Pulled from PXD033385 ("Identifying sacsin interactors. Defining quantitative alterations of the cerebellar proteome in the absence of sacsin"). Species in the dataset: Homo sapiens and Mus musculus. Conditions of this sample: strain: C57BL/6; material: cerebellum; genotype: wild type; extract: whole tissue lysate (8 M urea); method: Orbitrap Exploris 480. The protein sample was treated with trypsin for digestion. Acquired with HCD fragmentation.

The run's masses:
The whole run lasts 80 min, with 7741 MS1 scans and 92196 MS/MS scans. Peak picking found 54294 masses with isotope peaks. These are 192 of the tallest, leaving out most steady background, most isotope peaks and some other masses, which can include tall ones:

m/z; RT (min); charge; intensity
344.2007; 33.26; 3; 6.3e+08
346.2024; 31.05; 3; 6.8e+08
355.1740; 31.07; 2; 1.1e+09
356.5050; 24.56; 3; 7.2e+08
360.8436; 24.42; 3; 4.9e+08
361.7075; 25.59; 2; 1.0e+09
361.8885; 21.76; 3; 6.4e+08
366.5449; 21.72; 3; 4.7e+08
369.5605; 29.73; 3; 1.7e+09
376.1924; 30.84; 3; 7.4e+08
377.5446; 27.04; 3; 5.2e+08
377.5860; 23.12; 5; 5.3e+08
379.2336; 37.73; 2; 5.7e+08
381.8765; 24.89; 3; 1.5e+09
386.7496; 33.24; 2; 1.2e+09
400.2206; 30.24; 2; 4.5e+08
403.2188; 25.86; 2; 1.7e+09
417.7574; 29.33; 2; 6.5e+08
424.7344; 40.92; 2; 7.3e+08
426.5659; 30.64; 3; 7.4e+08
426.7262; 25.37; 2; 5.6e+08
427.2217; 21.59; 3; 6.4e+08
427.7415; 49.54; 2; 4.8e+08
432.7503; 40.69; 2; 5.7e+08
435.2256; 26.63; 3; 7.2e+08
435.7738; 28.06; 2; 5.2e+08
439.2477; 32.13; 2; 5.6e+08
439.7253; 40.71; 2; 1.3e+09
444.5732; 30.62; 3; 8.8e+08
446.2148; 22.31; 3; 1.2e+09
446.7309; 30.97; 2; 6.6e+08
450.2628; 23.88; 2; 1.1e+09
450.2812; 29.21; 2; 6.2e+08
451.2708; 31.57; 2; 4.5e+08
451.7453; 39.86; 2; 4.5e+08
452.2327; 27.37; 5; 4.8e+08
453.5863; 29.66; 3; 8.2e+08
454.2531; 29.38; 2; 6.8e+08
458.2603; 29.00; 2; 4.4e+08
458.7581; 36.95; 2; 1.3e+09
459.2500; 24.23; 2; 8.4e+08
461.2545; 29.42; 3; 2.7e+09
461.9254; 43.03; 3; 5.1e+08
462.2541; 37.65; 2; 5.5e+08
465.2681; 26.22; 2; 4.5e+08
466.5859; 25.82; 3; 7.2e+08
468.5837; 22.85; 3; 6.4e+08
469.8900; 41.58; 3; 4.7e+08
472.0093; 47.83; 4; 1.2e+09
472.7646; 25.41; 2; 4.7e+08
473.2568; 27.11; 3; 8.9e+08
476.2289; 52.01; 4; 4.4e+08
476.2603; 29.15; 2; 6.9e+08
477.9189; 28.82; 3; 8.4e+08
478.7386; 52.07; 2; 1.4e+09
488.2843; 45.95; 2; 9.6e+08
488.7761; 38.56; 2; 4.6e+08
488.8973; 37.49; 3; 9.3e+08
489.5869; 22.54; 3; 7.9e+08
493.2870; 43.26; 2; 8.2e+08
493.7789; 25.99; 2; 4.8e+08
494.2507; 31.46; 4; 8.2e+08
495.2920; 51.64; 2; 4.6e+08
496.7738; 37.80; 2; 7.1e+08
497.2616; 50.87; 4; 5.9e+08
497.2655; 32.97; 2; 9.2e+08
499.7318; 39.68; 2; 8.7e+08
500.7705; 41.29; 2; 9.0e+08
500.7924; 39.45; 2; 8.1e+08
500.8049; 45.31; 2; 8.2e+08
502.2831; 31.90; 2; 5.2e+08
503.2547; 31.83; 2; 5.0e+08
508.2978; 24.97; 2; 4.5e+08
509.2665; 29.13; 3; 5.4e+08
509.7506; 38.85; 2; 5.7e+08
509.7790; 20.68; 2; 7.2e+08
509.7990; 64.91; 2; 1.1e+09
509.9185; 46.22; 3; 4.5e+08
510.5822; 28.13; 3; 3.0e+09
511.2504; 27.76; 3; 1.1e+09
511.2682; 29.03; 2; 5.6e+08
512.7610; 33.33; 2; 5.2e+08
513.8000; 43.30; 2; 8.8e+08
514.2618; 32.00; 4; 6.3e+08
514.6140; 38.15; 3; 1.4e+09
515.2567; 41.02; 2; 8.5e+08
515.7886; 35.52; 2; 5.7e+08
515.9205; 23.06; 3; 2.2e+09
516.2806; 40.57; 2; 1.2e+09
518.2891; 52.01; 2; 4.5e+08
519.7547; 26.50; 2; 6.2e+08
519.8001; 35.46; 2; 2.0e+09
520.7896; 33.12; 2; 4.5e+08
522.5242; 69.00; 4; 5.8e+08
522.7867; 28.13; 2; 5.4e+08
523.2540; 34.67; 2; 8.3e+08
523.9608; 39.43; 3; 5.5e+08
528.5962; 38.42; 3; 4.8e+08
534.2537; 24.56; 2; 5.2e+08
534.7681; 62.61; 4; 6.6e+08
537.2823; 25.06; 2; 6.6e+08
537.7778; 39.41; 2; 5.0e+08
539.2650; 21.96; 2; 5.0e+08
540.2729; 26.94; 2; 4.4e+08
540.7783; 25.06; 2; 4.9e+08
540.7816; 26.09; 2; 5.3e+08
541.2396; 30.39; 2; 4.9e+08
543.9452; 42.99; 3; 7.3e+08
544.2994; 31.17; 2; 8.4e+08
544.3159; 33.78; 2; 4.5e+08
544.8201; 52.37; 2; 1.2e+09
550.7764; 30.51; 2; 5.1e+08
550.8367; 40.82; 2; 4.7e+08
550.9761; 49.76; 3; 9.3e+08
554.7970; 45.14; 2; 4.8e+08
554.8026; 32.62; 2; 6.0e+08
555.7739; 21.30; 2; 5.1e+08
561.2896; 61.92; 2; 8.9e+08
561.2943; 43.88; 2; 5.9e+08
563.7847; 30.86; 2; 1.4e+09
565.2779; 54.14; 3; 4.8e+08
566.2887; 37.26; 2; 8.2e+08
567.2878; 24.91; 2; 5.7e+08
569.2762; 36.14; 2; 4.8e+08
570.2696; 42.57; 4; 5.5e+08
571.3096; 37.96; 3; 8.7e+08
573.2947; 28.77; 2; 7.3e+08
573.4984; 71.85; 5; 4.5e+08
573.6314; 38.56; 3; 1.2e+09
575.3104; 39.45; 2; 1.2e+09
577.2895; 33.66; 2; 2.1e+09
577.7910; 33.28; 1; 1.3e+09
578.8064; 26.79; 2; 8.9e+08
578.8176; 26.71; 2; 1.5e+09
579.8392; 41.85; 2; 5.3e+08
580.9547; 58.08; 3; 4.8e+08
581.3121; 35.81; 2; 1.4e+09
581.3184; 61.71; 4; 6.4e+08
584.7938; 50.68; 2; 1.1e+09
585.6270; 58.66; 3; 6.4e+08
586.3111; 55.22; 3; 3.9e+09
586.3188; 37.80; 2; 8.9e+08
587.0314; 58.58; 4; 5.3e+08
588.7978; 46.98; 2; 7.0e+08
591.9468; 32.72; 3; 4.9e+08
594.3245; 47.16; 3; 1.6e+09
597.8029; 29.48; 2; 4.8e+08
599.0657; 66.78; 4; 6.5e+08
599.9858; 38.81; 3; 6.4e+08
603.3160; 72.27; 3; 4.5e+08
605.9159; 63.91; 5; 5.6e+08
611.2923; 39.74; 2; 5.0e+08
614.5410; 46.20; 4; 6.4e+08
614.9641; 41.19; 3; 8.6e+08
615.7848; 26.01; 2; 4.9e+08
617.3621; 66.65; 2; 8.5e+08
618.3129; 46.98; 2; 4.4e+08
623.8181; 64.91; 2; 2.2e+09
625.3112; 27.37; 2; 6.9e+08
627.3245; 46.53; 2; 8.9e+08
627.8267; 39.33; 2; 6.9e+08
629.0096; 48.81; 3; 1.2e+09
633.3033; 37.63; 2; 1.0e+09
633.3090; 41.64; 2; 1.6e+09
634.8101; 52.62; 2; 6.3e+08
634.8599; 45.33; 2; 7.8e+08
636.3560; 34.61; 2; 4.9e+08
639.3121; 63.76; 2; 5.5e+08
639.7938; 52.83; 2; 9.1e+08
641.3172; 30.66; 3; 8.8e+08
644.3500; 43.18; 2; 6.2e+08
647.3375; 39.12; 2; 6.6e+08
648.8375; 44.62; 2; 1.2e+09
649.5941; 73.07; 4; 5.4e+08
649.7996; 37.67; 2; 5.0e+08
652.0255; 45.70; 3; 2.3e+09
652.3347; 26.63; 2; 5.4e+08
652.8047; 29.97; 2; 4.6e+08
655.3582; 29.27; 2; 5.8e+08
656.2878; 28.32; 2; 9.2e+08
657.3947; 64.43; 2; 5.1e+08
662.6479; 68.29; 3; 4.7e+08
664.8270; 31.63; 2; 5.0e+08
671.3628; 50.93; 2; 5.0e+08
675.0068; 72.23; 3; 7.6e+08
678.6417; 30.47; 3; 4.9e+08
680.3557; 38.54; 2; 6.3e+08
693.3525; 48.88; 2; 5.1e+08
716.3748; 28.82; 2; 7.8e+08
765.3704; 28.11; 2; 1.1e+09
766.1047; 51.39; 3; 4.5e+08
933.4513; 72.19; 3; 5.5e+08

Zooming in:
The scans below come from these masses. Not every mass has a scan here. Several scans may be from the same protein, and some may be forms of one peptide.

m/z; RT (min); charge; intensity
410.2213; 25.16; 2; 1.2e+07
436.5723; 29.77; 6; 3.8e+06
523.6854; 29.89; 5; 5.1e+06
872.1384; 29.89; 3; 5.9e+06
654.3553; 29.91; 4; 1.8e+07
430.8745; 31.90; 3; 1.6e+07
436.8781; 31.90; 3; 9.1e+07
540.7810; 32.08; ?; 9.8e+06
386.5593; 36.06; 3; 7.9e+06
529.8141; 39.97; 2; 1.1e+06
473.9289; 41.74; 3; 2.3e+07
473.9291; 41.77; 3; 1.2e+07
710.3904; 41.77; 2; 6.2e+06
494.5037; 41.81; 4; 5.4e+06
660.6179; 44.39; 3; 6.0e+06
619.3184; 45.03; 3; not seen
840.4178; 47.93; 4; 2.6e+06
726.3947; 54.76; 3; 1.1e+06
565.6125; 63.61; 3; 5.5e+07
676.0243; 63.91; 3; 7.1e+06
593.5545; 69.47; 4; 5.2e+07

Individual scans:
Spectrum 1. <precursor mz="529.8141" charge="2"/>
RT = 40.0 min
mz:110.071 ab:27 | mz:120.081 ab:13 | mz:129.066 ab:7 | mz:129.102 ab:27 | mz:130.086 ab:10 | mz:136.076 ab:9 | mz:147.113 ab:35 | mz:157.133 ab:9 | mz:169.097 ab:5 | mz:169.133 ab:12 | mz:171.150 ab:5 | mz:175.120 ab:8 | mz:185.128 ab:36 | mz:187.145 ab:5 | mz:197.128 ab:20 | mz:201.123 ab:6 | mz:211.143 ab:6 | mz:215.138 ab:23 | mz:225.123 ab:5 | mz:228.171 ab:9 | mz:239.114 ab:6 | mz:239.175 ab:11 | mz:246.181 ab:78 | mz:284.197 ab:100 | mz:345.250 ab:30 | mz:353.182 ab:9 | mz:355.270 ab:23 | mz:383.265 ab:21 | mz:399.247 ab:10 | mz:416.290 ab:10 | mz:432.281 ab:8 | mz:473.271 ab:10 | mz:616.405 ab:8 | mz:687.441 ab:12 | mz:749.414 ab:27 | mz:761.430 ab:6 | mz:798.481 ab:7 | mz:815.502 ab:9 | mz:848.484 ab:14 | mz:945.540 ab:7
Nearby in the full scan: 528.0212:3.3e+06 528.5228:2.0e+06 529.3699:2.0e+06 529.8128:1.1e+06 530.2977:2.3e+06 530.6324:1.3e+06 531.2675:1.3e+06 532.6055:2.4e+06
Annotation: 175.120 is y1, 749.414 is y7, 848.484 is y8, 945.540 is y9, 473.271 is y9++, 211.143 is b2
Putative peptide: LPVSSLSISR
Match probability: 0.85
Further peaks fit a co-eluting peptide: EIQAALTLAK/2 at m/z 529.31, with 147.113 is y1, 432.281 is y4, 616.405 is y6, 687.441 is y7, 815.502 is y8

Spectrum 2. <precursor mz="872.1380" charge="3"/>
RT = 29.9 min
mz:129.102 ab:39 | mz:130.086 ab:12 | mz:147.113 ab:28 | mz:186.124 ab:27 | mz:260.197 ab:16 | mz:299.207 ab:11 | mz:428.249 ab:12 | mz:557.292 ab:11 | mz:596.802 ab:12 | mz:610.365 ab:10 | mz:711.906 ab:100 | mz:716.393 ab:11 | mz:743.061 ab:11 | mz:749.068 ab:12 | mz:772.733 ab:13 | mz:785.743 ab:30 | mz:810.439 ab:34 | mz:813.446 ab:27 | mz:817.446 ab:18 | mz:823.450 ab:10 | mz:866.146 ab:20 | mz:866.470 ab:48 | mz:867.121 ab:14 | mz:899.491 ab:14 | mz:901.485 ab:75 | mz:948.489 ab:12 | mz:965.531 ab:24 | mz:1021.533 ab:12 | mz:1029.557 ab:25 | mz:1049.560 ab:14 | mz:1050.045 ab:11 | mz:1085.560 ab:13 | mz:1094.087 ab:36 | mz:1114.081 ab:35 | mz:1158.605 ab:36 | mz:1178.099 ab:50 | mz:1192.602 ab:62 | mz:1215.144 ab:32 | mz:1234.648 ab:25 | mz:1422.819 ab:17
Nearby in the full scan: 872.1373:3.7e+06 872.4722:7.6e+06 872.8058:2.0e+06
Annotation: 147.113 is y1, 260.197 is y2, 716.393 is y7, 817.446 is y8, 948.489 is y9, 1192.602 is y11, 596.802 is y11++, 901.485 is y16++, 965.531 is y17++, 1029.557 is y18++, 1094.087 is y19++, 1158.605 is y20++, 772.733 is y20+++, 1215.144 is y21++, 186.124 is b2, 299.207 is b3, 428.249 is b4, 557.292 is b5, 813.446 is b7, 711.906 is b12++, 899.491 is b15++, 1049.560 is b19++, 1114.081 is b20++, 1178.099 is b21++, 1234.648 is b22++, 129.102 is y1-H2O, 130.086 is y1-NH3, 1085.560 is y19-NH3++, 1021.533 is b9-H2O, 866.470 is precursor-NH3+++, 610.365 is internal-PERVK
Putative peptide: GKLEEQKPERVKPFMTGAAEQIK
Match probability: 0.99

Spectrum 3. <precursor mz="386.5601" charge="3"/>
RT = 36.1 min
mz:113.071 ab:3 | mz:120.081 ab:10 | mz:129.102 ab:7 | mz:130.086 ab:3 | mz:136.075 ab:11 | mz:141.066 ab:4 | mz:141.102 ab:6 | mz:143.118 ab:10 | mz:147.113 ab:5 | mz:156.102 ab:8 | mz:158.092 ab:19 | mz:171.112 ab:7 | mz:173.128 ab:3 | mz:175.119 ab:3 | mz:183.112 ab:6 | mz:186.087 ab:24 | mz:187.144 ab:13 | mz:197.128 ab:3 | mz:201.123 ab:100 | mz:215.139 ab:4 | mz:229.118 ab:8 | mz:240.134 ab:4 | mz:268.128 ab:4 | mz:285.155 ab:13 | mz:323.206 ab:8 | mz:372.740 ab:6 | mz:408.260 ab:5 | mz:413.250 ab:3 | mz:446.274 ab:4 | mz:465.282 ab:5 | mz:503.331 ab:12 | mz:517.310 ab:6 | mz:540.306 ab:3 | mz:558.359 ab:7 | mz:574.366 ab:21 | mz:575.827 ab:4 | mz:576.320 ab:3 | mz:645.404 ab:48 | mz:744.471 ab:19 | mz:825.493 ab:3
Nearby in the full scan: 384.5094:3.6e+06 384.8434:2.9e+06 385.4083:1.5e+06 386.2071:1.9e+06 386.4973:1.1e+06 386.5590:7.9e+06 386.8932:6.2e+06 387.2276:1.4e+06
Annotation: 147.113 is y1, 503.331 is y4, 574.366 is y5, 645.404 is y6, 323.206 is y6++, 744.471 is y7, 372.740 is y7++, 408.260 is y8++, 465.282 is y9++, 229.118 is b2, 129.102 is y1-H2O, 130.086 is y1-NH3, 201.123 is a2, 143.118 is internal-AV-CO, 158.092 is internal-NA-CO, 171.112 is internal-AV, 186.087 is internal-NA, 285.155 is internal-NAV
Putative peptide: DINAVAASLRK
Match probability: 0.99

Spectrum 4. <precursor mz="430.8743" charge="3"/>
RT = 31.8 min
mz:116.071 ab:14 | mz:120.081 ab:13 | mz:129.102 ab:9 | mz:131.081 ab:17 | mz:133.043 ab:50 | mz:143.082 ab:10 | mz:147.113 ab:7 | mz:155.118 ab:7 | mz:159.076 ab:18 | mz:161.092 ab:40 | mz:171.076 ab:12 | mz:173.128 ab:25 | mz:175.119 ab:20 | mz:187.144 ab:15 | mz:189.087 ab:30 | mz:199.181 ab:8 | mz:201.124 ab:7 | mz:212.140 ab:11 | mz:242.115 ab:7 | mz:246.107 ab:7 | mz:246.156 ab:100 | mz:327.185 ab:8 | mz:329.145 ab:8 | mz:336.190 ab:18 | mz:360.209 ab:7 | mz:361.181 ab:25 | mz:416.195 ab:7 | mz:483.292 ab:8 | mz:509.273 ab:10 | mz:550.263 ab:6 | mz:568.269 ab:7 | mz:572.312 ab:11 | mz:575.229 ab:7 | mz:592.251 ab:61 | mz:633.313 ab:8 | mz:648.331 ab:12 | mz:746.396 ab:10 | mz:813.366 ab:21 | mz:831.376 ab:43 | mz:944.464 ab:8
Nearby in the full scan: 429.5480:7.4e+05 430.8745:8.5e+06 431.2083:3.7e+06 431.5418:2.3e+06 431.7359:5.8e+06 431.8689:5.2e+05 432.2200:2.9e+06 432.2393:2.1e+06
Annotation: 175.119 is y1, 246.156 is y2, 361.181 is y3, 592.251 is y5, 831.376 is y8, 416.195 is y8++, 944.464 is y9, 189.087 is b2, 575.229 is y5-NH3, 813.366 is y8-H2O, 171.076 is b2-H2O, 242.115 is b3-H2O, 329.145 is b4-H2O, 568.269 is b7-H2O, 161.092 is a2, 131.081 is internal-SA-CO, 159.076 is internal-SA, 173.128 is internal-SI-CO, 201.124 is internal-SI, 246.107 is internal-SAS, 133.043 is Imm-C(cam)
Putative peptide: TSASIGS[Dehydrated]LC[Carbamidomethyl]ADAR
Match probability: 0.85

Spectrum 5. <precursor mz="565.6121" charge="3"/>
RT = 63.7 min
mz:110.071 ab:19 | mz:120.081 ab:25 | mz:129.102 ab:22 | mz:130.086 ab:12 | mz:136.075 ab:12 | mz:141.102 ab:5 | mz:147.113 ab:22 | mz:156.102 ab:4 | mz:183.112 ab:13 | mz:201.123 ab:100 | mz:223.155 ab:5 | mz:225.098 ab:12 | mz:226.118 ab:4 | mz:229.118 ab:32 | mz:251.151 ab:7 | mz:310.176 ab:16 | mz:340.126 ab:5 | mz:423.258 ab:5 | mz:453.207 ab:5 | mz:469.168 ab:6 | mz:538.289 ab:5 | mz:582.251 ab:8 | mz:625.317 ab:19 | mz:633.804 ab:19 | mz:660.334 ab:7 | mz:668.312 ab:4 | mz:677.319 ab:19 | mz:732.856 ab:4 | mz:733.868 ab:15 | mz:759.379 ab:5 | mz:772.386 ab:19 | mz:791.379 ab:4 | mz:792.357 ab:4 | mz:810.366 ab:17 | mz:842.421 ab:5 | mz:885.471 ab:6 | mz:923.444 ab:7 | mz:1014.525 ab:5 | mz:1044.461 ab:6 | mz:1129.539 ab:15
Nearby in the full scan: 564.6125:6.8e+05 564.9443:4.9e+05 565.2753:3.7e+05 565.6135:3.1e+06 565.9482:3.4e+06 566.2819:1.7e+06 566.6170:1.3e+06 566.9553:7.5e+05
Annotation: 147.113 is y1, 310.176 is y2, 423.258 is y3, 538.289 is y4, 625.317 is y5, 772.386 is y6, 885.471 is y7, 1129.539 is y9, 633.804 is y10++, 677.319 is y11++, 733.868 is y12++, 229.118 is b2, 810.366 is b7, 923.444 is b8, 129.102 is y1-H2O, 130.086 is y1-NH3, 668.312 is y11-H2O++, 792.357 is b7-H2O, 201.123 is a2, 225.098 is internal-SH, 340.126 is internal-SHD, 453.207 is internal-ISHD, 469.168 is internal-SHDE, 110.071 is Imm-H, 120.081 is Imm-F, 136.075 is Imm-Y
Putative peptide: DLISHDELFSDIYK
Match probability: 0.99

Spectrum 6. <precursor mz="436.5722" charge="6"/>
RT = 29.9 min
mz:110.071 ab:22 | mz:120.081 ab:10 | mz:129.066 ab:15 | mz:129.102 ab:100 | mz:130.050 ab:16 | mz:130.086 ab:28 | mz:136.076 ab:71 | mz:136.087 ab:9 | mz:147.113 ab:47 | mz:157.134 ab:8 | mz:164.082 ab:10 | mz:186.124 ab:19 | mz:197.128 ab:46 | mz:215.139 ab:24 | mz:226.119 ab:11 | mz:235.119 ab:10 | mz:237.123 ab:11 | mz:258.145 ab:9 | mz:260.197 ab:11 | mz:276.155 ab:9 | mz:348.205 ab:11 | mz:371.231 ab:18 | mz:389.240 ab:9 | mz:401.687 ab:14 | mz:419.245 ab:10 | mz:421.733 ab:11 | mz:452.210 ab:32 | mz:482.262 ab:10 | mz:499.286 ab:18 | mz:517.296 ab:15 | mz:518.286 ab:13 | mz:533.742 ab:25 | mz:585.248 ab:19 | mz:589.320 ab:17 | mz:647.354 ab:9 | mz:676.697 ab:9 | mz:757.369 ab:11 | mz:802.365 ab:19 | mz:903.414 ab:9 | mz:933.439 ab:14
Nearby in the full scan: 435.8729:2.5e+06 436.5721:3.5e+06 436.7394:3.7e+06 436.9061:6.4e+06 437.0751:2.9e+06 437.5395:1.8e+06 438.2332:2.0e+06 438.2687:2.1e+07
Same neutral mass as scan 2, in a different charge state and at about the same time. Shared peaks include that scan's b2, y1 and y2.
Annotation: 147.113 is y1, 260.197 is y2, 517.296 is y4, 186.124 is b2, 129.102 is y1-H2O, 130.086 is y1-NH3, 371.231 is y3-NH3, 499.286 is y4-H2O, 589.320 is b10-H2O++, 120.081 is Imm-F
Putative peptide: GKLEEQKPERVKPFMTGAAEQIK
Match probability: 0.60

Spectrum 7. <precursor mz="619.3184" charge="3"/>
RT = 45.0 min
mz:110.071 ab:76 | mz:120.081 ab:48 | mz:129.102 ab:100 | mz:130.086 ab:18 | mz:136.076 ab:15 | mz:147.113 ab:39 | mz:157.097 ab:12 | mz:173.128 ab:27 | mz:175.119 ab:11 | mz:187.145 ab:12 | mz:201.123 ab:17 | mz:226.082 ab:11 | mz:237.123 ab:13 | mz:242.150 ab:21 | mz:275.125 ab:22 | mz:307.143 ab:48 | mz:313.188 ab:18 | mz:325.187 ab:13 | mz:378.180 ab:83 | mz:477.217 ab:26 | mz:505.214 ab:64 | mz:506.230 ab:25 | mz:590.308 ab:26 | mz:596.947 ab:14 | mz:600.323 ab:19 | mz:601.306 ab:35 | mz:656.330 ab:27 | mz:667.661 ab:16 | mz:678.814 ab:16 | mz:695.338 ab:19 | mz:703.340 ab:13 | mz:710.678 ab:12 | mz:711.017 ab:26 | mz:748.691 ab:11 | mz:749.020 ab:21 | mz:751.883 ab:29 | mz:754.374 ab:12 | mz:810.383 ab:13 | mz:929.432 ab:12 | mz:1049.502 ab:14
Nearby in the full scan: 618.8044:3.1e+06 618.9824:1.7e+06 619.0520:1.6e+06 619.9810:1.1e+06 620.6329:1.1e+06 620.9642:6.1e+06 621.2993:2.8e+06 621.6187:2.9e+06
Annotation: 175.119 is y1, 242.150 is b3, 313.188 is b4
Putative peptide: VAAAAAAAM[Oxidation]SPGKPGAGGAGTR
Match probability: 0.60

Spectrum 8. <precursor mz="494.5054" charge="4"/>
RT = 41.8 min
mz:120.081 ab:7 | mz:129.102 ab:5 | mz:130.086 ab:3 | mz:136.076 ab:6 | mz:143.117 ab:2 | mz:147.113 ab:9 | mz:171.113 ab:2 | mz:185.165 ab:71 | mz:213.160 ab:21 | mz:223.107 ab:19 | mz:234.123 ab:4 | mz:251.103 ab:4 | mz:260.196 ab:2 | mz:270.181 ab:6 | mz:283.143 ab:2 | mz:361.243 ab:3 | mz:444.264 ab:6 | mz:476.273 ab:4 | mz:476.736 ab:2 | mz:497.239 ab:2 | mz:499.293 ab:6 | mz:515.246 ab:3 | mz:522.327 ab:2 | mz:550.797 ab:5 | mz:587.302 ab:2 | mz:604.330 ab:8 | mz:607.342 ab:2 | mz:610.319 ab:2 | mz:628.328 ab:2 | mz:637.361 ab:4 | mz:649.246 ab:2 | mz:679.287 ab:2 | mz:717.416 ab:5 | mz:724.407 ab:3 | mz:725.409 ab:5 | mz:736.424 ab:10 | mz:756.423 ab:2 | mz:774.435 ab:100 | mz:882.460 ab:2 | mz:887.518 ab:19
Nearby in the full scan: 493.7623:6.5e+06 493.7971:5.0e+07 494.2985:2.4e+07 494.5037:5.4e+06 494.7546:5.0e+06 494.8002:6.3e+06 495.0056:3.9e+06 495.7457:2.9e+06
Annotation: 147.113 is y1, 499.293 is y9++, 550.797 is y10++, 607.342 is y11++, 649.246 is b5, 129.102 is y1-H2O, 130.086 is y1-NH3, 120.081 is Imm-F
Putative peptide: QEDFELLCPDGTRKPVK
Match probability: 0.90

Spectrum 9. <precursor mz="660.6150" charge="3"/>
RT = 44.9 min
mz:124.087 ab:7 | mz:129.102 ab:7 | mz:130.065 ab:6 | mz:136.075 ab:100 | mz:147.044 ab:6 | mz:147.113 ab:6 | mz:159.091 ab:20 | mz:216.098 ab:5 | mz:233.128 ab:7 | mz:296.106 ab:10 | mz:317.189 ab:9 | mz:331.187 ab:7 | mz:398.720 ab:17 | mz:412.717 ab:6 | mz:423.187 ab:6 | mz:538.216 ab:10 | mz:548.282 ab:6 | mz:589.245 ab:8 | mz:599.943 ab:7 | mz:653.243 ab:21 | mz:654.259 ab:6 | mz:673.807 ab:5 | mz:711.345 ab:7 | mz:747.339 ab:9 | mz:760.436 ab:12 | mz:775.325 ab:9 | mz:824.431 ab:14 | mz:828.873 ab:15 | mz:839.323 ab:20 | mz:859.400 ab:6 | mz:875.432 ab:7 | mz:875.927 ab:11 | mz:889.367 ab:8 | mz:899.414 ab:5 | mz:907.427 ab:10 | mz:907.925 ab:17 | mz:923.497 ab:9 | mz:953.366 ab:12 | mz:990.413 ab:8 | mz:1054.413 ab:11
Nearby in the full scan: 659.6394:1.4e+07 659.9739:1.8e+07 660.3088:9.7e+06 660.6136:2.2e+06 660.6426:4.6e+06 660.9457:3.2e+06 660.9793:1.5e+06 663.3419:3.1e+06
Annotation: 673.807 is y11++, 747.339 is y12++, 828.873 is y13++, 296.106 is a2, 136.075 is Imm-Y, 159.091 is Imm-W
Putative peptide: C[Carbamidomethyl]YYFSEEPRDWNTGR
Match probability: 0.60

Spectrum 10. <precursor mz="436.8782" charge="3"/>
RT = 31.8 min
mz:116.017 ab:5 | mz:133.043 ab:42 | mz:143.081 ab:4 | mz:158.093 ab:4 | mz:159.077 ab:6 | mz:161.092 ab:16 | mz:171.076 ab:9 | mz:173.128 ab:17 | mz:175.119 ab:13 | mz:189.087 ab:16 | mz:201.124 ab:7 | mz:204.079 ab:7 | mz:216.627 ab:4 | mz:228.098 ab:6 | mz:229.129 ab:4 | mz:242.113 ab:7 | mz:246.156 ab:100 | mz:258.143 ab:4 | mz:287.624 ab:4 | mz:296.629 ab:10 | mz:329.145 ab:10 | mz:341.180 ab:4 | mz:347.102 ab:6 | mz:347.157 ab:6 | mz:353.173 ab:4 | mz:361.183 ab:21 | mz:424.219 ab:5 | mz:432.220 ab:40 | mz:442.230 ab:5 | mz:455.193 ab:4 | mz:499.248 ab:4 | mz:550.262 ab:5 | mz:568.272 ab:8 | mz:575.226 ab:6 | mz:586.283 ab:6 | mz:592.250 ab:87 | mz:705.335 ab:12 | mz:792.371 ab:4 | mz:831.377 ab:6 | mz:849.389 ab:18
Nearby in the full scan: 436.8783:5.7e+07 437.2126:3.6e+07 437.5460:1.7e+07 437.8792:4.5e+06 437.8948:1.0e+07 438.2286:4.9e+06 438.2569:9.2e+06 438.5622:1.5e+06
Compared with scan 4, this peptide measures about 18.01 Da heavier. The peaks in common include scan 4's b2, y1, y2, y3 and y5. Shifted by that mass: that scan's y8 to 849.389.
Annotation: 175.119 is y1, 246.156 is y2, 361.183 is y3, 432.220 is y4, 592.250 is y5, 296.629 is y5++, 705.335 is y6, 353.173 is y6++, 792.371 is y7, 849.389 is y8, 189.087 is b2, 347.157 is b4, 158.093 is y1-NH3, 229.129 is y2-NH3, 575.226 is y5-NH3, 287.624 is y5-H2O++, 831.377 is y8-H2O, 171.076 is b2-H2O, 242.113 is b3-H2O, 329.145 is b4-H2O, 442.230 is b5-H2O, 499.248 is b6-H2O, 586.283 is b7-H2O, 161.092 is a2, 159.077 is internal-SA, 173.128 is internal-SI-CO, 201.124 is internal-SI, 258.143 is internal-SIG, 347.102 is internal-C[Carbamidomethyl]AD, 133.043 is Imm-C(cam)
Putative peptide: TSASIGSLC[Carbamidomethyl]ADAR
Match probability: 0.99

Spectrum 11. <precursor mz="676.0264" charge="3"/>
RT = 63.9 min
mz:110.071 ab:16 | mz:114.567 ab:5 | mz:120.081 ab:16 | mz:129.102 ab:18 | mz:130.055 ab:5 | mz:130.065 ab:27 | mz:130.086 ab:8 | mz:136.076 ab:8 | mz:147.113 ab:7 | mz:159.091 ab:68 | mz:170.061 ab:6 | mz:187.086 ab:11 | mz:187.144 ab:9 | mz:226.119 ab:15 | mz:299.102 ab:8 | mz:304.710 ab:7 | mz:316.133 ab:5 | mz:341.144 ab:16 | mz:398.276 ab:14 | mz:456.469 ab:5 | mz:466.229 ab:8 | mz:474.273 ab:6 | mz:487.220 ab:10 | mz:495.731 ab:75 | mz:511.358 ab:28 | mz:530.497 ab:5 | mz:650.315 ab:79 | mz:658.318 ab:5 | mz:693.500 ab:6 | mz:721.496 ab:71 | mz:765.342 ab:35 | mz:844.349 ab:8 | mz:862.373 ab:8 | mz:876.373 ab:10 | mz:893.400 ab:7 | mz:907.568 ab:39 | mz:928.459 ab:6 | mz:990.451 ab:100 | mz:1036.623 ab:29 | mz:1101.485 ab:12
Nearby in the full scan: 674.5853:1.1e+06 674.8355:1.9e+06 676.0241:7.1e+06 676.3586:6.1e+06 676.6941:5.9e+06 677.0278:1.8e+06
Annotation: 147.113 is y1, 466.229 is y4, 650.315 is y6, 765.342 is y7, 893.400 is y8, 990.451 is y9, 495.731 is y9++, 398.276 is b4, 511.358 is b5, 304.710 is b6++, 721.496 is b7, 907.568 is b8, 1036.623 is b9, 129.102 is y1-H2O, 130.086 is y1-NH3, 876.373 is y8-NH3, 487.220 is y9-NH3++, 1101.485 is y10-H2O, 693.500 is a7, 226.119 is internal-PQ, 341.144 is internal-PQD, 120.081 is Imm-F, 159.091 is Imm-W
Putative peptide: KGVILPIWEPQDPSFGDK
Match probability: 0.99

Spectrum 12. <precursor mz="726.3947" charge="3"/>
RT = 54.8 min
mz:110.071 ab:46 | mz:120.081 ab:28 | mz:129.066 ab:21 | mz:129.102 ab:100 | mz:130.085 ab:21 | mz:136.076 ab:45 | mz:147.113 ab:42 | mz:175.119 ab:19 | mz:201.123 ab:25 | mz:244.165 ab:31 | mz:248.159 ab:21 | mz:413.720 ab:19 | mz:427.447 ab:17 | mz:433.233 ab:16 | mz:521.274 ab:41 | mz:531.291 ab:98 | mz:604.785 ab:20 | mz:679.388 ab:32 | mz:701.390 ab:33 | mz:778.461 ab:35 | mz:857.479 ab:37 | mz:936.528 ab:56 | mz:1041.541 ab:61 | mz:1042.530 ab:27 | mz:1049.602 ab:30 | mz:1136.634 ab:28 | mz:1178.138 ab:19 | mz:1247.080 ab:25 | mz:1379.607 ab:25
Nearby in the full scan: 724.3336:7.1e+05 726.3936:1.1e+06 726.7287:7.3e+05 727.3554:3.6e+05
Annotation: 147.113 is y1, 248.159 is y2, 531.291 is y4, 701.390 is y6, 1041.541 is y9, 521.274 is y9++, 679.388 is b6, 778.461 is b7, 936.528 is b9, 1049.602 is b10, 1136.634 is b11, 129.102 is y1-H2O, 130.085 is y1-NH3, 201.123 is internal-VT
Putative peptide: SRQPPLVTGISPNEGIPWTK
Match probability: 0.90

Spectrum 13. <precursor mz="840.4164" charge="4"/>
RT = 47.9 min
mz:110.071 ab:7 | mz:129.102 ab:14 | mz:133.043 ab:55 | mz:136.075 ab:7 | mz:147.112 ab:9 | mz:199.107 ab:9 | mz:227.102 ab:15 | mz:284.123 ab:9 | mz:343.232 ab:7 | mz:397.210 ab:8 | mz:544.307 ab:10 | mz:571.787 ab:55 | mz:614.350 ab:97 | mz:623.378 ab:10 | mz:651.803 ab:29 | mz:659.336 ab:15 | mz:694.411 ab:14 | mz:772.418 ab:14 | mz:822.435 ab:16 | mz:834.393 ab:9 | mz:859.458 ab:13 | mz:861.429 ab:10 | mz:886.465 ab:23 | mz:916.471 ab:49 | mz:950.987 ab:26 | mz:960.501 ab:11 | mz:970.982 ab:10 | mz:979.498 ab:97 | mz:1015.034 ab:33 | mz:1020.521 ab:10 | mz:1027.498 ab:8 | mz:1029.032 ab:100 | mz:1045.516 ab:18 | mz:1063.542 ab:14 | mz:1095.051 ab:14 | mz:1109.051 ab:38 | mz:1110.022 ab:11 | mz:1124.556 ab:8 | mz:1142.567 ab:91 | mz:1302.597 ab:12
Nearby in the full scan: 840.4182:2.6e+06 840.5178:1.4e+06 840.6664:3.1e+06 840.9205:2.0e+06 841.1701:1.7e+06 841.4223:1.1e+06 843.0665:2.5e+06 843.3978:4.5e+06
Annotation: 147.112 is y1, 343.232 is y3, 544.307 is y5, 659.336 is y6, 772.418 is y7, 859.458 is y8, 916.471 is y9, 1045.516 is y10, 1142.567 is y11, 571.787 is y11++, 1302.597 is y12, 651.803 is y12++, 861.429 is b7, 960.501 is b8, 822.435 is b14++, 886.465 is b15++, 950.987 is b16++, 979.498 is b17++, 1029.032 is b18++, 1109.051 is b19++, 129.102 is y1-H2O, 1027.498 is y10-H2O, 1124.556 is y11-H2O, 970.982 is b17-NH3++, 1020.521 is b18-NH3++, 199.107 is internal-PE-CO, 227.102 is internal-PE, 284.123 is internal-PEG, 110.071 is Imm-H, 133.043 is Imm-C(cam), 136.075 is Imm-Y
Putative peptide: LYLGHNYVTAIRNQQEGVC[Carbamidomethyl]PEGSIDNSPVK
Match probability: 0.99

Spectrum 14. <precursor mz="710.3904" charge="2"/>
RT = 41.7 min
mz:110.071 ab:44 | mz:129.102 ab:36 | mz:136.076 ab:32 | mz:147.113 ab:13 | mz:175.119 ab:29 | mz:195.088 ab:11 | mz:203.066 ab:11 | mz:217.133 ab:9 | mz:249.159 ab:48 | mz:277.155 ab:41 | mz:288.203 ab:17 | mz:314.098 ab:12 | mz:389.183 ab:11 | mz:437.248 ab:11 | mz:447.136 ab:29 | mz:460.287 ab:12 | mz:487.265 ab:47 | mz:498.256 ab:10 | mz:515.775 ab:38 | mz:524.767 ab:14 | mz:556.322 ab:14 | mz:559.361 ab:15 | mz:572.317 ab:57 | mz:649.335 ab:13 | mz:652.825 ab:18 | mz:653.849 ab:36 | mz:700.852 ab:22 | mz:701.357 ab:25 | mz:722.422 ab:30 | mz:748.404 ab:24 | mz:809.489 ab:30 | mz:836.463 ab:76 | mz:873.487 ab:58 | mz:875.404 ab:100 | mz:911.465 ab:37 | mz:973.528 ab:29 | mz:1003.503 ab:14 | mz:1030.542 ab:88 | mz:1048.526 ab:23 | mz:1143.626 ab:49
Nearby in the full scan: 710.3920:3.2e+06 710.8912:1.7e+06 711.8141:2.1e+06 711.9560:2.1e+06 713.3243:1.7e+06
Annotation: 175.119 is y1, 288.203 is y2, 460.287 is y4, 559.361 is y5, 722.422 is y6, 836.463 is y7, 973.528 is y8, 487.265 is y8++, 1030.542 is y9, 515.775 is y9++, 1143.626 is y10, 572.317 is y10++, 653.849 is y11++, 277.155 is b2, 249.159 is a2, 195.088 is internal-GH, 110.071 is Imm-H, 136.076 is Imm-Y
Putative peptide: LYLGHNYVTAIR
Match probability: 0.99

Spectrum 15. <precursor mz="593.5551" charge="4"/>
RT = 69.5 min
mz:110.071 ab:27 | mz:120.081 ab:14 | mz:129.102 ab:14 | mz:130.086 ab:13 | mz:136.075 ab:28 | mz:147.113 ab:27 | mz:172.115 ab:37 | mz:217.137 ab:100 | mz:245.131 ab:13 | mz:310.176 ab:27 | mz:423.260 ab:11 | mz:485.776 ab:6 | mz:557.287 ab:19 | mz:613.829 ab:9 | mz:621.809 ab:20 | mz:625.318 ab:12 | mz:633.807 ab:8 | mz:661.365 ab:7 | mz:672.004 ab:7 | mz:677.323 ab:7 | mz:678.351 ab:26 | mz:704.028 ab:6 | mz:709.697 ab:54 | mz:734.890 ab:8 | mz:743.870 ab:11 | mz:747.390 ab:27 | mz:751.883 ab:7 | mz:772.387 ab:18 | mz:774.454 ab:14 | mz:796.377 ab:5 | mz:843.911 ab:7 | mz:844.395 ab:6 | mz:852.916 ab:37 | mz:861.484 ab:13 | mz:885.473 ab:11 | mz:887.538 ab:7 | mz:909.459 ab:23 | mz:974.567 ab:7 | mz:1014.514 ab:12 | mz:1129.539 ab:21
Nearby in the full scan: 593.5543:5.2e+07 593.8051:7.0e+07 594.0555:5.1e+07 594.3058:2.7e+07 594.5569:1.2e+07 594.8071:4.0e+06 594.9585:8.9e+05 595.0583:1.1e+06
Compared with scan 5, this peptide measures about 676.38 Da heavier. Recurring here: scan 5's y2, y3, y5, y6, y7, y9, y10++ and y11++.
Annotation: 147.113 is y1, 310.176 is y2, 423.260 is y3, 625.318 is y5, 772.387 is y6, 885.473 is y7, 1014.514 is y8, 1129.539 is y9, 633.807 is y10++, 677.323 is y11++, 672.004 is y16+++, 709.697 is y17+++, 747.390 is y18+++, 245.131 is b2, 743.870 is b12++, 129.102 is y1-H2O, 130.086 is y1-NH3, 217.137 is a2, 110.071 is Imm-H, 120.081 is Imm-F, 136.075 is Imm-Y
Putative peptide: MIIYRDLISHDELFSDIYK
Match probability: 0.99

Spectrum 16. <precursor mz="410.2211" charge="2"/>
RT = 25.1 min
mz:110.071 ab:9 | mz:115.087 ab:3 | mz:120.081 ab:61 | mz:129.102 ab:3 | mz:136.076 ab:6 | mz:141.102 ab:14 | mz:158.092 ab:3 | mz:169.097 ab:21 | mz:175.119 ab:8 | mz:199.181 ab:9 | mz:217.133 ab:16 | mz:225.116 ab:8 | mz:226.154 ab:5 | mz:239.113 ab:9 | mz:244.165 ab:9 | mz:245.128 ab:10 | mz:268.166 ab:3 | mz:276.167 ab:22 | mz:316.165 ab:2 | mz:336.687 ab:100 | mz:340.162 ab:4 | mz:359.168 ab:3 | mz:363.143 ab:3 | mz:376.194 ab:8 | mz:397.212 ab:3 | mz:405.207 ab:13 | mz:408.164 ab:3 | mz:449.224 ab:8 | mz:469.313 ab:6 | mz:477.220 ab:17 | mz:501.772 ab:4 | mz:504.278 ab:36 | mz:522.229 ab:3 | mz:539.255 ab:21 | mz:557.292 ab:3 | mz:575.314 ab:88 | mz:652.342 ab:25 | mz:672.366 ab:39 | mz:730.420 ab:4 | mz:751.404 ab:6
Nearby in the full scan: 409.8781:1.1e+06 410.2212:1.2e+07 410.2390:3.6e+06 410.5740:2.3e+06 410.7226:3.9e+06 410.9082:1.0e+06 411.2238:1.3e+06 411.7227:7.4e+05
Annotation: 175.119 is y1, 276.167 is y2, 405.207 is y3, 504.278 is y4, 575.314 is y5, 672.366 is y6, 336.687 is y6++, 245.128 is b2, 316.165 is b3, 158.092 is y1-NH3, 217.133 is a2, 141.102 is internal-PA-CO, 169.097 is internal-PA, 268.166 is internal-PAV, 120.081 is Imm-F
Putative peptide: FPAVETR
Match probability: 0.99

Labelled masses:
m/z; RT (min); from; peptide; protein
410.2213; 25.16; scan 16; FPAVETR; Nckap1
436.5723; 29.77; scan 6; GKLEEQKPERVKPFMTGAAEQIK (uncertain); Tpt1, if the peptide is right
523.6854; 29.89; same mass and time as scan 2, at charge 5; GKLEEQKPERVKPFMTGAAEQIK; Tpt1
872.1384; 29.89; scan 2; GKLEEQKPERVKPFMTGAAEQIK; Tpt1
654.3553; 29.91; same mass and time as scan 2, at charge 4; GKLEEQKPERVKPFMTGAAEQIK; Tpt1
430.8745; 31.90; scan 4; TSASIGS[Dehydrated]LC[Carbamidomethyl]ADAR; Plp1
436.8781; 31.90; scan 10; TSASIGSLC[Carbamidomethyl]ADAR; Plp1
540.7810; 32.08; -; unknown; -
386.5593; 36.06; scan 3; DINAVAASLRK; Bzw1
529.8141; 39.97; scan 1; LPVSSLSISR; Mrps27
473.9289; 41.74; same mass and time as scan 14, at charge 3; LYLGHNYVTAIR; Tf
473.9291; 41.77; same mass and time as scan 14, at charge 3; LYLGHNYVTAIR; Tf
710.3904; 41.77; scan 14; LYLGHNYVTAIR; Tf
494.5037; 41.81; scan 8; QEDFELLCPDGTRKPVK; Tf
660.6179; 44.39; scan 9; C[Carbamidomethyl]YYFSEEPRDWNTGR (uncertain); Clec2l, if the peptide is right
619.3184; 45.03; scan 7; VAAAAAAAM[Oxidation]SPGKPGAGGAGTR (uncertain); Ptprj, if the peptide is right
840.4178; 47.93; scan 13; LYLGHNYVTAIRNQQEGVC[Carbamidomethyl]PEGSIDNSPVK; Tf
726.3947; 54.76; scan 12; SRQPPLVTGISPNEGIPWTK; Exoc2
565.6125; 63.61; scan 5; DLISHDELFSDIYK; Tpt1
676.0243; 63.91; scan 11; KGVILPIWEPQDPSFGDK; Slc8a1
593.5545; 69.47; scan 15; MIIYRDLISHDELFSDIYK; Tpt1

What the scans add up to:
- Scans 2, 5 and 15: 3 peptides of Translationally-controlled tumor protein (Tpt1, P63028). These scans cover residues 1-19 and 101-123 of its 172 residues. Scan 6 may belong here too.
- Scans 8, 13 and 14: 3 peptides of Serotransferrin (Tf, Q921I1). These scans cover residues 332-361 and 576-592 of its 697 residues.